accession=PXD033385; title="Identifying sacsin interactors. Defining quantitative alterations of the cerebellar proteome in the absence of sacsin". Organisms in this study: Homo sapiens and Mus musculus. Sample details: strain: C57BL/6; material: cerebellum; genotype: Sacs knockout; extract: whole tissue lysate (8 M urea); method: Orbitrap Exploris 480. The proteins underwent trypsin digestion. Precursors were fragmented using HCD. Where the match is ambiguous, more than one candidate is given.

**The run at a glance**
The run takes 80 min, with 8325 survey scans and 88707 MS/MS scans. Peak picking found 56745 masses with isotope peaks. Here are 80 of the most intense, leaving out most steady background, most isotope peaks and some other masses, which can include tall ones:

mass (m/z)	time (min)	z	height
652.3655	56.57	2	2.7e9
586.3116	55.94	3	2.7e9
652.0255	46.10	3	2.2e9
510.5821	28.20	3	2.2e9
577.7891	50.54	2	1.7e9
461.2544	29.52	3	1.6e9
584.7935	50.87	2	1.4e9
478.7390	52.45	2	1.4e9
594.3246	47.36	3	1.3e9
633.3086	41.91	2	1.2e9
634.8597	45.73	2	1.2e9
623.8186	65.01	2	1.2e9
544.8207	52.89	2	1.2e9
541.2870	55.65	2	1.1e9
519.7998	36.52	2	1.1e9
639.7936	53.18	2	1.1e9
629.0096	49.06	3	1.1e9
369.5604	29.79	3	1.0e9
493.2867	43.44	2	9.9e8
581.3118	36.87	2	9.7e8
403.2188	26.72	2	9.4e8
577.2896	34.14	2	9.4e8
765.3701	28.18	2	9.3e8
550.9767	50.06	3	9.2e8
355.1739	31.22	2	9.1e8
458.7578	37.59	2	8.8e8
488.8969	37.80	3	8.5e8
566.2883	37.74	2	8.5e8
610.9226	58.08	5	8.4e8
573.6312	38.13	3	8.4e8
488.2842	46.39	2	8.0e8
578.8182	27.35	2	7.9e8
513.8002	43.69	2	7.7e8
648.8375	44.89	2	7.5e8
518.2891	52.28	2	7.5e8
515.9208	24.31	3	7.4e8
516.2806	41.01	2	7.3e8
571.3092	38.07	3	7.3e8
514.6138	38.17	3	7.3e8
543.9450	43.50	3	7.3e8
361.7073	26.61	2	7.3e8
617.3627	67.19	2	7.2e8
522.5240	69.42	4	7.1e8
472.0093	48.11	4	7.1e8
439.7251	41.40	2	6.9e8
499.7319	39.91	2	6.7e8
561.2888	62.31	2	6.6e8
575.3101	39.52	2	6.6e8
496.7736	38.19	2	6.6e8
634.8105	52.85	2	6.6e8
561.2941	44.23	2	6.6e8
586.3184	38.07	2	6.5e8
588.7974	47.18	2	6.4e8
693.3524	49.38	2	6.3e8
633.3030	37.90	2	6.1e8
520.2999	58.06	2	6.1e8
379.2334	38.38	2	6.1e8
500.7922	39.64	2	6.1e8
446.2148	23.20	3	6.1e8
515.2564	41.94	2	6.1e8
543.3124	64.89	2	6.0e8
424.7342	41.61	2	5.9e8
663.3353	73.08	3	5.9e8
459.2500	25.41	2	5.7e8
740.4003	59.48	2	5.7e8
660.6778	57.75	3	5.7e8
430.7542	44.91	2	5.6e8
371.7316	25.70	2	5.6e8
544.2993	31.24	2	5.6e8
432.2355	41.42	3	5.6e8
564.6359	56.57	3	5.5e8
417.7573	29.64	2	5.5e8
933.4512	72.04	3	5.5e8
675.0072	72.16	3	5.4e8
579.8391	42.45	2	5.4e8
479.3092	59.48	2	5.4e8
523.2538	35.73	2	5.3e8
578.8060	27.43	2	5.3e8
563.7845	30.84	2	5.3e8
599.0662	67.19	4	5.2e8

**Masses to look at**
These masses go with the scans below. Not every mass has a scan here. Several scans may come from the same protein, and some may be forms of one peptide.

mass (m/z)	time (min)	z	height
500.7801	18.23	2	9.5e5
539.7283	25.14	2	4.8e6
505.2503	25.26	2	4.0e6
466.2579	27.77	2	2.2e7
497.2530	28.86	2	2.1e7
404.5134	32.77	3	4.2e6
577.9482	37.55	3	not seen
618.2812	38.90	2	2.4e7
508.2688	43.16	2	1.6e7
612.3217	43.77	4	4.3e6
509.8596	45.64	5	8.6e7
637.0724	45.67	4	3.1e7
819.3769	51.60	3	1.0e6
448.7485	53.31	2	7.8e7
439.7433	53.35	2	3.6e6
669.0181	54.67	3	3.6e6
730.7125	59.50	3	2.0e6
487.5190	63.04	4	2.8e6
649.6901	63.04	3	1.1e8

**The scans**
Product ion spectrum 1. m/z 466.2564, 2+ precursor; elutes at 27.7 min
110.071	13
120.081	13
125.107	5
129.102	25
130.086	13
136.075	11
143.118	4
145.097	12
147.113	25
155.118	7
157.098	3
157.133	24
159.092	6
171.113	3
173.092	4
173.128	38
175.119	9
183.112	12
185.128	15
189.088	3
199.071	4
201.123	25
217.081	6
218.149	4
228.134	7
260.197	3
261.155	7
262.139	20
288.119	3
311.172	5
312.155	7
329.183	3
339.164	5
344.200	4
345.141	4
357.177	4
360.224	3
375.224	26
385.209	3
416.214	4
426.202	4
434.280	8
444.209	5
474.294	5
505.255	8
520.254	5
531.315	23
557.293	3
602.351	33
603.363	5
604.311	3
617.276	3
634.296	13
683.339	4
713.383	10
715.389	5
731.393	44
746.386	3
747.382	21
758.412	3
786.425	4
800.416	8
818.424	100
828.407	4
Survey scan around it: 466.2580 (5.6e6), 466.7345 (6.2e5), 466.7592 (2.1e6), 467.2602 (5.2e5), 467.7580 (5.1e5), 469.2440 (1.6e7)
Leading candidate: LSEAGVLDK
How sure: confident, 99%
From: Glutamate receptor 4 (Gria4, Q9Z2W8)
Marked peaks: 129.102 is y1-H2O, 130.086 is y1-NH3, 147.113 is y1, 157.098 is GV internal, 173.128 is a2, 183.112 is b2-H2O, 189.088 is SE-CO internal, 199.071 is SE-H2O internal, 201.123 is b2, 217.081 is SE internal, 228.134 is AGV internal, 262.139 is y2, 288.119 is SEA internal, 312.155 is b3-H2O, 345.141 is SEAG internal, 357.177 is EAGV internal, 375.224 is y3, 385.209 is GVLD internal, 474.294 is y4, 531.315 is y5, 557.293 is b6, 602.351 is y6, 713.383 is y7-H2O, 731.393 is y7, 800.416 is y8-H2O, 818.424 is y8

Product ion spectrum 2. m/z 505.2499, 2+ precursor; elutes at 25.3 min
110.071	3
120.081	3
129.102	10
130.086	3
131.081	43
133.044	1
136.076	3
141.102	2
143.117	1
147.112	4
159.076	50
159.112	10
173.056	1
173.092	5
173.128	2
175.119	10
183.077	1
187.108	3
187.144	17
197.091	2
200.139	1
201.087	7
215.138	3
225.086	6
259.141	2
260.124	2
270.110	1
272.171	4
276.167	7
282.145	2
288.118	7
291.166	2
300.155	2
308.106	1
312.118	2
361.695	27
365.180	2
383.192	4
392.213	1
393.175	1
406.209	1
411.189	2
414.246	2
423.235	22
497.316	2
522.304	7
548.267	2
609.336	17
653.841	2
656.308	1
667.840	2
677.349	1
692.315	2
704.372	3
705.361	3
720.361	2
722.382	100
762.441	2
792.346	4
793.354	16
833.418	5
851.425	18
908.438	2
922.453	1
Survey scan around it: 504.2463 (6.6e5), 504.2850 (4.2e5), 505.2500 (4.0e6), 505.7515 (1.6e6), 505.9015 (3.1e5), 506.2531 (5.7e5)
Leading candidate: SAEP[Oxidation]SVFTR
How sure: fairly confident, 90%
From: Glutamate receptor 4 (Gria4, Q9Z2W8)
Marked peaks: 120.081 is immonium F, 131.081 is a2, 159.076 is b2, 159.112 is SV-CO internal, 173.092 is AE-CO internal, 175.119 is y1, 183.077 is AE-H2O internal, 187.108 is SV internal, 201.087 is AE internal, 259.141 is y2-NH3, 260.124 is a3, 270.110 is b3-H2O, 276.167 is y2, 282.145 is P[Oxidation]SV-H2O internal, 288.118 is b3, 300.155 is P[Oxidation]SV internal, 361.695 is y6^2+, 406.209 is y3-NH3, 423.235 is y3, 522.304 is y4, 548.267 is P[Oxidation]SVFT internal, 609.336 is y5, 704.372 is y6-H2O, 705.361 is y6-NH3, 722.382 is y6, 833.418 is y7-H2O, 851.425 is y7

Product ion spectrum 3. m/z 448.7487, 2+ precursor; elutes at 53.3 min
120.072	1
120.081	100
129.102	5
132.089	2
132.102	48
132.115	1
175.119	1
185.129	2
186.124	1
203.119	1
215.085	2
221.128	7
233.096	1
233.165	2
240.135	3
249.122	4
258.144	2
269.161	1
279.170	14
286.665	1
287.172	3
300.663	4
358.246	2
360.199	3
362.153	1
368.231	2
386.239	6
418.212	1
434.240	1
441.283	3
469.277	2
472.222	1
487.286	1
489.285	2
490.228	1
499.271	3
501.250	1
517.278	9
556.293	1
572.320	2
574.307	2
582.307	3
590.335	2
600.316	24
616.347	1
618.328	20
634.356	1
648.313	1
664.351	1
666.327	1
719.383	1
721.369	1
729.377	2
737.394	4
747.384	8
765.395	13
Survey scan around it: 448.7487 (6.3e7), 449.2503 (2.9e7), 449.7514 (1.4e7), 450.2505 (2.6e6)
Leading candidate: KGTVMTFL
How sure: confident, 99%
From: D-dopachrome decarboxylase (Ddt, O35215)
Marked peaks: 120.081 is immonium F, 132.102 is y1, 186.124 is b2, 215.085 is MT-H2O internal, 221.128 is TF-CO internal, 233.096 is MT internal, 240.135 is GTV-H2O internal, 249.122 is TF internal, 258.144 is GTV internal, 269.161 is b3-H2O, 279.170 is y2, 287.172 is b3, 300.663 is b6-H2O^2+, 358.246 is a4, 368.231 is b4-H2O, 386.239 is b4, 489.285 is a5, 499.271 is b5-H2O, 517.278 is b5, 590.335 is a6, 600.316 is b6-H2O, 618.328 is b6, 747.384 is b7-H2O, 765.395 is b7

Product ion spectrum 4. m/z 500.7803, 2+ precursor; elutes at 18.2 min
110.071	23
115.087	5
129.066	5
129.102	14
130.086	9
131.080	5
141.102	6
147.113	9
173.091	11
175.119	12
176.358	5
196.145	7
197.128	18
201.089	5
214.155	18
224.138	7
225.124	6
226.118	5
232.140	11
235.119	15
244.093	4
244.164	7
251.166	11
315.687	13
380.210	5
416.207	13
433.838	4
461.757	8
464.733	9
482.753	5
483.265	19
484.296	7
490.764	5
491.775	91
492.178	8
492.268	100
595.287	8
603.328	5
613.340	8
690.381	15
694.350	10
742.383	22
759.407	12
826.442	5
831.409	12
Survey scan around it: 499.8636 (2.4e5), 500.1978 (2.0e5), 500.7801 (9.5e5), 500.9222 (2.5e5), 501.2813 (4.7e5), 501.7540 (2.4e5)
Leading candidate: unknown

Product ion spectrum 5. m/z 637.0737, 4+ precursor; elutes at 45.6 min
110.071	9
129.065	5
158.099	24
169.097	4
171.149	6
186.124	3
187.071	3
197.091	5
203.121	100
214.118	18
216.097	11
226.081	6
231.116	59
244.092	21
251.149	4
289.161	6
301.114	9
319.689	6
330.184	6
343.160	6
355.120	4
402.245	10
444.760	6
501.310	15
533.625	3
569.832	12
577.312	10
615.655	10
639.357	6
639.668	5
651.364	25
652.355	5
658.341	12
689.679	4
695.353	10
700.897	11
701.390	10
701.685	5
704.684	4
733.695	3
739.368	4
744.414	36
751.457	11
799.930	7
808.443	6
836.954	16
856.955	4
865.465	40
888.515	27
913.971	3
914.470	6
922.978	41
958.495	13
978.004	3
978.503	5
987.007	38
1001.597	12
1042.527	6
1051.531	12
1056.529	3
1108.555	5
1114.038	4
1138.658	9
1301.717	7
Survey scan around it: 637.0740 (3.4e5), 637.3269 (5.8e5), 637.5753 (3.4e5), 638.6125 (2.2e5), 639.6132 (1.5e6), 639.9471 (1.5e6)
Leading candidate: MVVNEGADGGQSVYHIHLHVLGGR
How sure: confident, 99%
From: Adenosine 5'-monophosphoramidase HINT1 (Hint1, P70349)
Marked peaks: 110.071 is immonium H, 129.065 is GA internal, 186.124 is VN-CO internal, 187.071 is EG internal, 203.121 is a2, 214.118 is VN internal, 216.097 is QS internal, 226.081 is NE-H2O internal, 231.116 is b2, 244.092 is NE internal, 251.149 is HI internal, 289.161 is y3, 301.114 is NEG internal, 319.689 is y6^2+, 330.184 is b3, 343.160 is VNE internal, 402.245 is y4, 444.760 is y8^2+, 501.310 is y5, 569.832 is y10^2+, 577.312 is y16^3+, 615.655 is y17^3+, 651.364 is y11^2+, 658.341 is y19^3+, 700.897 is y12^2+, 739.368 is y21^3+, 744.414 is y13^2+, 751.457 is y7, 799.930 is y14-NH3^2+, 808.443 is y14^2+, 836.954 is y15^2+, 856.955 is y16-NH3^2+, 865.465 is y16^2+, 888.515 is y8, 913.971 is y17-H2O^2+, 914.470 is y17-NH3^2+, 922.978 is y17^2+, 958.495 is y18^2+, 978.004 is y19-H2O^2+, 978.503 is y19-H2O^2+ isotope, 987.007 is y19^2+, 1001.597 is y9, 1042.527 is y20-H2O^2+, 1051.531 is y20^2+, 1108.555 is y21^2+, 1138.658 is y10, 1301.717 is y11

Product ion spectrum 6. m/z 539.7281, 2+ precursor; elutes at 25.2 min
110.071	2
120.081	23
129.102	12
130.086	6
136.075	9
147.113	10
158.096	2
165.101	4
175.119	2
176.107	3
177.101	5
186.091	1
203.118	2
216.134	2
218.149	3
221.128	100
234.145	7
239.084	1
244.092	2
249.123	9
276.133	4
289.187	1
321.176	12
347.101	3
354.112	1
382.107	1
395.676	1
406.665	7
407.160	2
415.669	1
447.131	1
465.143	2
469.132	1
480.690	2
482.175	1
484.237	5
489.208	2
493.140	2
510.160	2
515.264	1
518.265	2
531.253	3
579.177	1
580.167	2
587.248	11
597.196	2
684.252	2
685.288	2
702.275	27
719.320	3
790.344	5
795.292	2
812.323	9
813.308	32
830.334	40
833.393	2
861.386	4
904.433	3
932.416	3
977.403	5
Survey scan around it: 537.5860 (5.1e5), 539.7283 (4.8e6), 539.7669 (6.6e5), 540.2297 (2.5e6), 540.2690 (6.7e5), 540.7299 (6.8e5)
Leading candidate: TFQDCYSSK
How sure: confident, 99%
From: Enoyl-CoA hydratase, mitochondrial (Echs1, Q8BH95)
Marked peaks: 120.081 is immonium F, 129.102 is y1-H2O, 130.086 is y1-NH3, 136.075 is immonium Y, 147.113 is y1, 216.134 is y2-H2O, 221.128 is a2, 234.145 is y2, 244.092 is QD internal, 249.123 is b2, 276.133 is FQ internal, 321.176 is y3, 347.101 is QDC internal, 354.112 is CYS internal, 382.107 is DCY internal, 406.665 is y7-H2O^2+, 407.160 is y7-NH3^2+, 415.669 is y7^2+, 480.690 is y8-NH3^2+, 484.237 is y4, 489.208 is y8^2+, 587.248 is y5, 702.275 is y6, 812.323 is y7-H2O, 813.308 is y7-NH3, 830.334 is y7, 977.403 is y8

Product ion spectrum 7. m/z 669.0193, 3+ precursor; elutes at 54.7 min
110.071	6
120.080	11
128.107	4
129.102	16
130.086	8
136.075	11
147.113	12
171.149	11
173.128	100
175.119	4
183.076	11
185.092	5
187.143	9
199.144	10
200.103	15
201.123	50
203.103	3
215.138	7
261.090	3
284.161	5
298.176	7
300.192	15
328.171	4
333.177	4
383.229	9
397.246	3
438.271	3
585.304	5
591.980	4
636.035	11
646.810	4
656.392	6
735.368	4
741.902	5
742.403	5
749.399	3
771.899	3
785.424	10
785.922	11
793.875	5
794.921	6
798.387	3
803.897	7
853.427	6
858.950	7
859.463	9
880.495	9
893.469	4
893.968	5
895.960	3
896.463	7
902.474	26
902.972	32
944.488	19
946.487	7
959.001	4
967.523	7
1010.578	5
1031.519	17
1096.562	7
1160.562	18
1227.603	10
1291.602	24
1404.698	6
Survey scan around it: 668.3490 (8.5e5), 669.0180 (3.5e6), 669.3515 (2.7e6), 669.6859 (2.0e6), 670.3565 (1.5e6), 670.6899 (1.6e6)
Leading candidate: TVVVTTIMESPYVM[Oxidation]YKK
How sure: confident, 99%
From: Glutamate receptor 4 (Gria4, Q9Z2W8)
Marked peaks: 129.102 is y1-H2O, 130.086 is y1-NH3, 136.075 is immonium Y, 147.113 is y1, 171.149 is VV-CO internal, 173.128 is a2, 185.092 is SP internal, 187.143 is TI-CO internal, 199.144 is VV internal, 201.123 is b2, 203.103 is TT internal, 215.138 is TI internal, 261.090 is ME internal, 300.192 is b3, 438.271 is y3, 585.304 is y4, 771.899 is y13-CH4SO^2+, 798.387 is PYVM[Oxidation]YK internal, 803.897 is y13^2+, 853.427 is y14^2+, 880.495 is y7-CH4SO, 893.968 is y15-H2O^2+, 902.972 is y15^2+, 944.488 is y7, 967.523 is y8-CH4SO, 1031.519 is y8, 1096.562 is y9-CH4SO, 1160.562 is y9, 1227.603 is y10-CH4SO, 1291.602 is y10, 1404.698 is y11

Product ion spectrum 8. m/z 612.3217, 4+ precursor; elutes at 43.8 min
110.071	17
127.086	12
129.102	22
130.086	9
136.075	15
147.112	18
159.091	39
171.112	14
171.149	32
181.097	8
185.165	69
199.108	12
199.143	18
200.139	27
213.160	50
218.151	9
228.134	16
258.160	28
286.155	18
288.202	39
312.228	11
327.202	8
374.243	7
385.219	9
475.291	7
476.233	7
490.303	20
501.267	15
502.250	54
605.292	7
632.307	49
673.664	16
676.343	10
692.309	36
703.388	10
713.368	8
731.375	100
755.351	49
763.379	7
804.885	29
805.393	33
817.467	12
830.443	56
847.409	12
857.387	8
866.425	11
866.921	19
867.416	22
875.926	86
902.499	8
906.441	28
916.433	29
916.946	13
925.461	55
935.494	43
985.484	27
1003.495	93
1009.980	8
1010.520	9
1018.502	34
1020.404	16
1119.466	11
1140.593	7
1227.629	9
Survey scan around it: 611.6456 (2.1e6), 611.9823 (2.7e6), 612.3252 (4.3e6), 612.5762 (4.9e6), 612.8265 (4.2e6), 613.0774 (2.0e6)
Leading candidate: IVVVWVGTNNHSHTAEQVTGGIK
How sure: fairly confident, 90%
From: Platelet-activating factor acetylhydrolase IB subunit alpha1 (Pafah1b3, Q61205)
Marked peaks: 110.071 is immonium H, 129.102 is y1-H2O, 130.086 is y1-NH3, 147.112 is y1, 159.091 is immonium W, 185.165 is a2, 213.160 is b2, 228.134 is GGI internal, 312.228 is b3, 374.243 is y4, 475.291 is y5, 713.368 is b13-H2O^2+, 847.409 is y16^2+, 866.921 is y17-H2O^2+, 867.416 is y17-NH3^2+, 875.926 is y17^2+, 902.499 is y9, 916.946 is y18-NH3^2+, 925.461 is y18^2+, 1009.980 is y19-NH3^2+, 1018.502 is y19^2+, 1140.593 is y11, 1227.629 is y12

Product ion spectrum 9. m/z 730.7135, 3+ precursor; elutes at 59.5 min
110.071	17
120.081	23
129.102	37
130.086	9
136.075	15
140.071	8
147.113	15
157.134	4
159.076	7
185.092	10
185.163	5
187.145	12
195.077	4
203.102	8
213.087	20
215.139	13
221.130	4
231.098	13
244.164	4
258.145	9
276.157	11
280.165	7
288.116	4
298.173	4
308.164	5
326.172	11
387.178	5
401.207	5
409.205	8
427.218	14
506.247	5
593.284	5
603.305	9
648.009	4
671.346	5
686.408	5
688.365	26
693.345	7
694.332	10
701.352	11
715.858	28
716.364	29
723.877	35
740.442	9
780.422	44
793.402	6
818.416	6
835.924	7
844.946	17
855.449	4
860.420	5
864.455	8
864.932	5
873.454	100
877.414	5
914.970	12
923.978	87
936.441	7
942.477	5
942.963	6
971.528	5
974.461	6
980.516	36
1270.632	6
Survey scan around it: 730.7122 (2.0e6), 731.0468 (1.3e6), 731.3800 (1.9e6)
Leading candidate: ETLTGELAGLRQQVTSTEEK
How sure: confident, 99%
From: Rootletin (Crocc, Q8CJ40)
Marked peaks: 129.102 is y1-H2O, 130.086 is y1-NH3, 147.113 is y1, 159.076 is TG internal, 187.145 is TL-CO internal, 203.102 is y3^2+, 213.087 is b2-H2O, 215.139 is TL internal, 231.098 is b2, 258.145 is y2-H2O, 276.157 is y2, 326.172 is b3-H2O, 427.218 is b4-H2O, 506.247 is y4, 593.284 is y5, 603.305 is y10^2+, 688.365 is y12^2+, 694.332 is y6, 723.877 is y13^2+, 780.422 is y14^2+, 793.402 is y7, 835.924 is y15-H2O^2+, 844.946 is y15^2+, 864.455 is y16-H2O^2+, 864.932 is y16-NH3^2+, 873.454 is y16^2+, 914.970 is y17-H2O^2+, 923.978 is y17^2+, 971.528 is y18-H2O^2+, 980.516 is y18^2+

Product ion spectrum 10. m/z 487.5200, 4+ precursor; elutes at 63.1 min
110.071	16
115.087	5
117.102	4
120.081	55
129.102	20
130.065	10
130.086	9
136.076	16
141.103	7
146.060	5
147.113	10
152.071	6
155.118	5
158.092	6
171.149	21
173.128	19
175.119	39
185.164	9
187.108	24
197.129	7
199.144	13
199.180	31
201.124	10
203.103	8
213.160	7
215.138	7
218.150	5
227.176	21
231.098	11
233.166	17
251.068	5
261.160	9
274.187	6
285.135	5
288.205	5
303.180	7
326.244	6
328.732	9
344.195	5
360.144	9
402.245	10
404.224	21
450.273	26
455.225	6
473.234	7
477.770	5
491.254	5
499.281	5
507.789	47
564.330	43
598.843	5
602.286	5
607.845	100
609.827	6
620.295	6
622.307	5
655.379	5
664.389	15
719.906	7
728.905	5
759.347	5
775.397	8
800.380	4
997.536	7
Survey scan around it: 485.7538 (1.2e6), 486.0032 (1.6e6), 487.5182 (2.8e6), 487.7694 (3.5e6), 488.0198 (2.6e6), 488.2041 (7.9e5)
Leading candidate: FLTEELSLDQDRIVIR
How sure: confident, 99%
From: D-dopachrome decarboxylase (Ddt, O35215)
Marked peaks: 120.081 is immonium F, 158.092 is y1-NH3, 173.128 is LS-CO internal, 175.119 is y1, 185.164 is IV-CO internal, 197.129 is LT-H2O internal, 201.124 is LS internal, 203.103 is TE-CO internal, 213.160 is IV internal, 215.138 is LT internal, 231.098 is TE internal, 233.166 is a2, 261.160 is b2, 288.205 is y2, 326.244 is IVI internal, 328.732 is y5^2+, 344.195 is b3-H2O, 450.273 is y7^2+, 473.234 is b4-H2O, 491.254 is b4, 499.281 is y8-NH3^2+, 507.789 is y8^2+, 564.330 is y9^2+, 598.843 is y10-H2O^2+, 602.286 is b5-H2O, 607.845 is y10^2+, 620.295 is b5, 655.379 is y11-H2O^2+, 664.389 is y11^2+, 719.906 is y12-H2O^2+, 728.905 is y12^2+, 997.536 is y8-NH3

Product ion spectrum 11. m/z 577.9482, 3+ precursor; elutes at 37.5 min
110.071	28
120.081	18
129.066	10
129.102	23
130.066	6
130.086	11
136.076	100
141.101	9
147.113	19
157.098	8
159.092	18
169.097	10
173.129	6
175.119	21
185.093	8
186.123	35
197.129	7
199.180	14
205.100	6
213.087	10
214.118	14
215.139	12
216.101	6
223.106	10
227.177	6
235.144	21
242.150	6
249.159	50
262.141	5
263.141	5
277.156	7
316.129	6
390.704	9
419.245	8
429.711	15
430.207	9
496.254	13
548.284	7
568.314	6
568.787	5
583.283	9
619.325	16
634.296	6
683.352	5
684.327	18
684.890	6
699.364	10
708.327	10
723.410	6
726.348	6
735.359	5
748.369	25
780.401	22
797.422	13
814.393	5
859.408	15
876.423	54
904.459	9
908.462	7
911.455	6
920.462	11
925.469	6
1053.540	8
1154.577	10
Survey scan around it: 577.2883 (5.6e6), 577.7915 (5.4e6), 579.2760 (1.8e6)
Leading candidate: VYWETGAQITSPHDK
How sure: confident, 99%
From: Glucose 1,6-bisphosphate synthase (Pgm2l1, Q8CAA7)
Marked peaks: 110.071 is immonium H, 129.102 is y1-H2O, 130.086 is y1-NH3, 136.076 is immonium Y, 147.113 is y1, 159.092 is immonium W, 235.144 is a2, 262.141 is y2, 263.141 is b2, 390.704 is y7-NH3^2+, 496.254 is y4, 568.787 is y11-H2O^2+, 583.283 is y5, 684.327 is y6, 726.348 is y13-H2O^2+, 735.359 is y13^2+, 780.401 is y7-NH3, 797.422 is y7, 908.462 is y8-NH3, 925.469 is y8, 1053.540 is y10, 1154.577 is y11

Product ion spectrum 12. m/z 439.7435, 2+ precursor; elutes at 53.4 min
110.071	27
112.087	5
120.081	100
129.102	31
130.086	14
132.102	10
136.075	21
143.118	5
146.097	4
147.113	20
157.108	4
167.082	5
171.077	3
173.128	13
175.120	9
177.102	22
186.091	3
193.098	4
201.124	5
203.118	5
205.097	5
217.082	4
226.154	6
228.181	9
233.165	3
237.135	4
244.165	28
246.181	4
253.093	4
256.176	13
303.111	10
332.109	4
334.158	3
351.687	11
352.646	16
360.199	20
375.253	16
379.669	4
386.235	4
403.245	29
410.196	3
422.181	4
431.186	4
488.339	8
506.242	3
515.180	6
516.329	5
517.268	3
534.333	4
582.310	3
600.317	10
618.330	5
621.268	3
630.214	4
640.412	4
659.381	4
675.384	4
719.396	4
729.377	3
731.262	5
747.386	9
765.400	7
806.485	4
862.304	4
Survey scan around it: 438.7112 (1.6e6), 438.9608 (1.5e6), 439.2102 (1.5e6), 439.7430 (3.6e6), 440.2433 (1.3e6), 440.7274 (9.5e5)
Leading candidate: unassigned

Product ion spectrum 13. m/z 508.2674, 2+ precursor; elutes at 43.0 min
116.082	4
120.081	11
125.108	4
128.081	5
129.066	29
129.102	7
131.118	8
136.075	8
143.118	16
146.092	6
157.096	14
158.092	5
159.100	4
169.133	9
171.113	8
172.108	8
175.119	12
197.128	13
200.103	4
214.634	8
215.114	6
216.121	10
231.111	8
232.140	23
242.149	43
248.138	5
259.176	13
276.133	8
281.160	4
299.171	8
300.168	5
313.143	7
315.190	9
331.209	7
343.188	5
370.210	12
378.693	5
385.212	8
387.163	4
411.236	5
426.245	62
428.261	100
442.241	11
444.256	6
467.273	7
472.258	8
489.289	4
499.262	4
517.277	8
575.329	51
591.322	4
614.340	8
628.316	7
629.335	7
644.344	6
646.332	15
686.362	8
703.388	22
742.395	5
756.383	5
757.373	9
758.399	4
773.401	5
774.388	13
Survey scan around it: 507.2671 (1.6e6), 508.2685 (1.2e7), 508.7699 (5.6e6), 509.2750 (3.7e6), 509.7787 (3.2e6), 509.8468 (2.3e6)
Leading candidate: [Carbamyl]-LAAAEREGR
How sure: fairly confident, 90%
From: Rootletin (Crocc, Q8CJ40)
Marked peaks: 129.102 is a1, 157.096 is b1, 158.092 is y1-NH3, 175.119 is y1, 215.114 is y2-NH3, 232.140 is y2, 281.160 is b3-H2O, 299.171 is b3, 370.210 is b4, 499.262 is prec-H2O^2+, 517.277 is y4, 628.316 is y5-H2O, 646.332 is y5

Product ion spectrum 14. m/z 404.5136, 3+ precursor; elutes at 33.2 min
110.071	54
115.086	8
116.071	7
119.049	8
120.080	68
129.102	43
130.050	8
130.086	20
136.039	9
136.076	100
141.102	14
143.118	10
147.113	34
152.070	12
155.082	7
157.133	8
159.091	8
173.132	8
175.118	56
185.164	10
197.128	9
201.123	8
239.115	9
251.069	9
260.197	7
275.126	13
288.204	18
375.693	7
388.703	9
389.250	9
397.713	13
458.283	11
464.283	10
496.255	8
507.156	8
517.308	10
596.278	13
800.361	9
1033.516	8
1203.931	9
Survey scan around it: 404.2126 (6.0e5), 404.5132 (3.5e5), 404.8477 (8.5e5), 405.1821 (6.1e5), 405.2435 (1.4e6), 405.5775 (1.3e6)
Leading candidate: none found

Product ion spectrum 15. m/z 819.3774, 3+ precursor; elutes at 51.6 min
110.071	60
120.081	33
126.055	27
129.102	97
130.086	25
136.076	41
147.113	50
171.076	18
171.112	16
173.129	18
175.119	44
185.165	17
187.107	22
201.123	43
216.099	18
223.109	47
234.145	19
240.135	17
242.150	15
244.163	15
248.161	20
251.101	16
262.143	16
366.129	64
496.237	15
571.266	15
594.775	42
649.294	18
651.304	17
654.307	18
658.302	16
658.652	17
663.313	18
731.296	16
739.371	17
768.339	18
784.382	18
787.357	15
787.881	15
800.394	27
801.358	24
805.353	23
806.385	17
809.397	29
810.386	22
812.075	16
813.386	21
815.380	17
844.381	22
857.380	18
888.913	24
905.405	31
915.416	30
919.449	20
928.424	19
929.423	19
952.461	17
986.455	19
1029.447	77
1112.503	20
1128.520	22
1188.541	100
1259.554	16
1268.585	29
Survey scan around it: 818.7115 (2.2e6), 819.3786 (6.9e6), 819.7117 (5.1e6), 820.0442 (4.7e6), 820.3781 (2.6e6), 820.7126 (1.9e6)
Leading candidate: RGNAGDC[Carbamidomethyl]LANPAAPWGQGIDMER
How sure: fairly confident, 90%
From: Glutamate receptor 4 (Gria4, Q9Z2W8)
Marked peaks: 175.119 is y1, 240.135 is PAA internal, 571.266 is b6, 594.775 is y10^2+, 663.313 is y5, 731.296 is b7, 813.386 is prec-H2O^3+, 844.381 is b8, 888.913 is b18-NH3^2+, 905.405 is y8, 915.416 is b9, 1029.447 is b10, 1188.541 is y10, 1268.585 is b13

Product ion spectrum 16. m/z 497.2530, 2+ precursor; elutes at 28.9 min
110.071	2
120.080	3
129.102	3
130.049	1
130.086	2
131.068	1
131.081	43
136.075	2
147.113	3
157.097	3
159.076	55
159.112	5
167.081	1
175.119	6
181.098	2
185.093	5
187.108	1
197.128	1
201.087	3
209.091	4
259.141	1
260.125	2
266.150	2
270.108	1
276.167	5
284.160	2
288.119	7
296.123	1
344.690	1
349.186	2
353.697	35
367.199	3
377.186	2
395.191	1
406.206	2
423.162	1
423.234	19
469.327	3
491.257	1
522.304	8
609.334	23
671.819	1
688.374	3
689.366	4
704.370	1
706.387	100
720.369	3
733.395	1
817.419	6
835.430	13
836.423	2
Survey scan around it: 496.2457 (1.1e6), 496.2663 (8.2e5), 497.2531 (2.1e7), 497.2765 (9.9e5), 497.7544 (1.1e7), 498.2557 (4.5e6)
Relative to scan 2, the neutral mass is about 15.99 Da lighter. Shared peaks include scan 2's b2, b3, y1, y2, y3, y4 and y5. Shifted by that mass, divided by the ion's charge: that scan's y6 to 706.387, y6^2+ to 353.697, y7 to 835.430.
Leading candidate: SAEPSVFTR
How sure: confident, 99%
From: Glutamate receptor 4 (Gria4, Q9Z2W8)
Marked peaks: 120.080 is immonium F, 131.081 is a2, 157.097 is PS-CO internal, 159.076 is b2, 159.112 is SV-CO internal, 167.081 is PS-H2O internal, 175.119 is y1, 185.093 is PS internal, 187.108 is SV internal, 201.087 is AE internal, 259.141 is y2-NH3, 260.125 is a3, 266.150 is PSV-H2O internal, 270.108 is b3-H2O, 276.167 is y2, 284.160 is PSV internal, 288.119 is b3, 344.690 is y6-H2O^2+, 353.697 is y6^2+, 406.206 is y3-NH3, 423.234 is y3, 522.304 is y4, 609.334 is y5, 688.374 is y6-H2O, 689.366 is y6-NH3, 706.387 is y6, 817.419 is y7-H2O, 835.430 is y7

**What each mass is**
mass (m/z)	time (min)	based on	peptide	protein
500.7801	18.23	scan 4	unassigned	-
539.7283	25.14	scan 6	TFQDCYSSK	Echs1
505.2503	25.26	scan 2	SAEP[Oxidation]SVFTR	Gria4
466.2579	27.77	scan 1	LSEAGVLDK	Gria4
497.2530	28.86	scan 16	SAEPSVFTR	Gria4
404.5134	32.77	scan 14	unassigned	-
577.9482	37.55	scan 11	VYWETGAQITSPHDK	Pgm2l1
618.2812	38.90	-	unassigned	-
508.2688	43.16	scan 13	[Carbamyl]-LAAAEREGR	Crocc
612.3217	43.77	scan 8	IVVVWVGTNNHSHTAEQVTGGIK	Pafah1b3
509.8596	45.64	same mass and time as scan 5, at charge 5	MVVNEGADGGQSVYHIHLHVLGGR	Hint1
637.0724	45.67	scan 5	MVVNEGADGGQSVYHIHLHVLGGR	Hint1
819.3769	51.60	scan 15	RGNAGDC[Carbamidomethyl]LANPAAPWGQGIDMER	Gria4
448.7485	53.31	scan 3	KGTVMTFL	Ddt
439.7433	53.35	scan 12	unassigned	-
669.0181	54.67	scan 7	TVVVTTIMESPYVM[Oxidation]YKK	Gria4
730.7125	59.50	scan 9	ETLTGELAGLRQQVTSTEEK	Crocc
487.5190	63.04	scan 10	FLTEELSLDQDRIVIR	Ddt
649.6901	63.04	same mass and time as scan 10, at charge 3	FLTEELSLDQDRIVIR	Ddt

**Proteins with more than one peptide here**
- Scans 1, 2, 7, 15 and 16: 4 peptides of Glutamate receptor 4 (Gria4, Q9Z2W8). These scans cover residues 325-347, 416-432, 698-706 and 775-783 of its 902 residues.
- Scans 3 and 10: 2 peptides of D-dopachrome decarboxylase (Ddt, O35215). These scans cover residues 84-99 and 111-118 of its 118 residues.
- Scans 9 and 13: 2 peptides of Rootletin (Crocc, Q8CJ40). These scans cover residues 886-894 and 943-962 of its 2009 residues.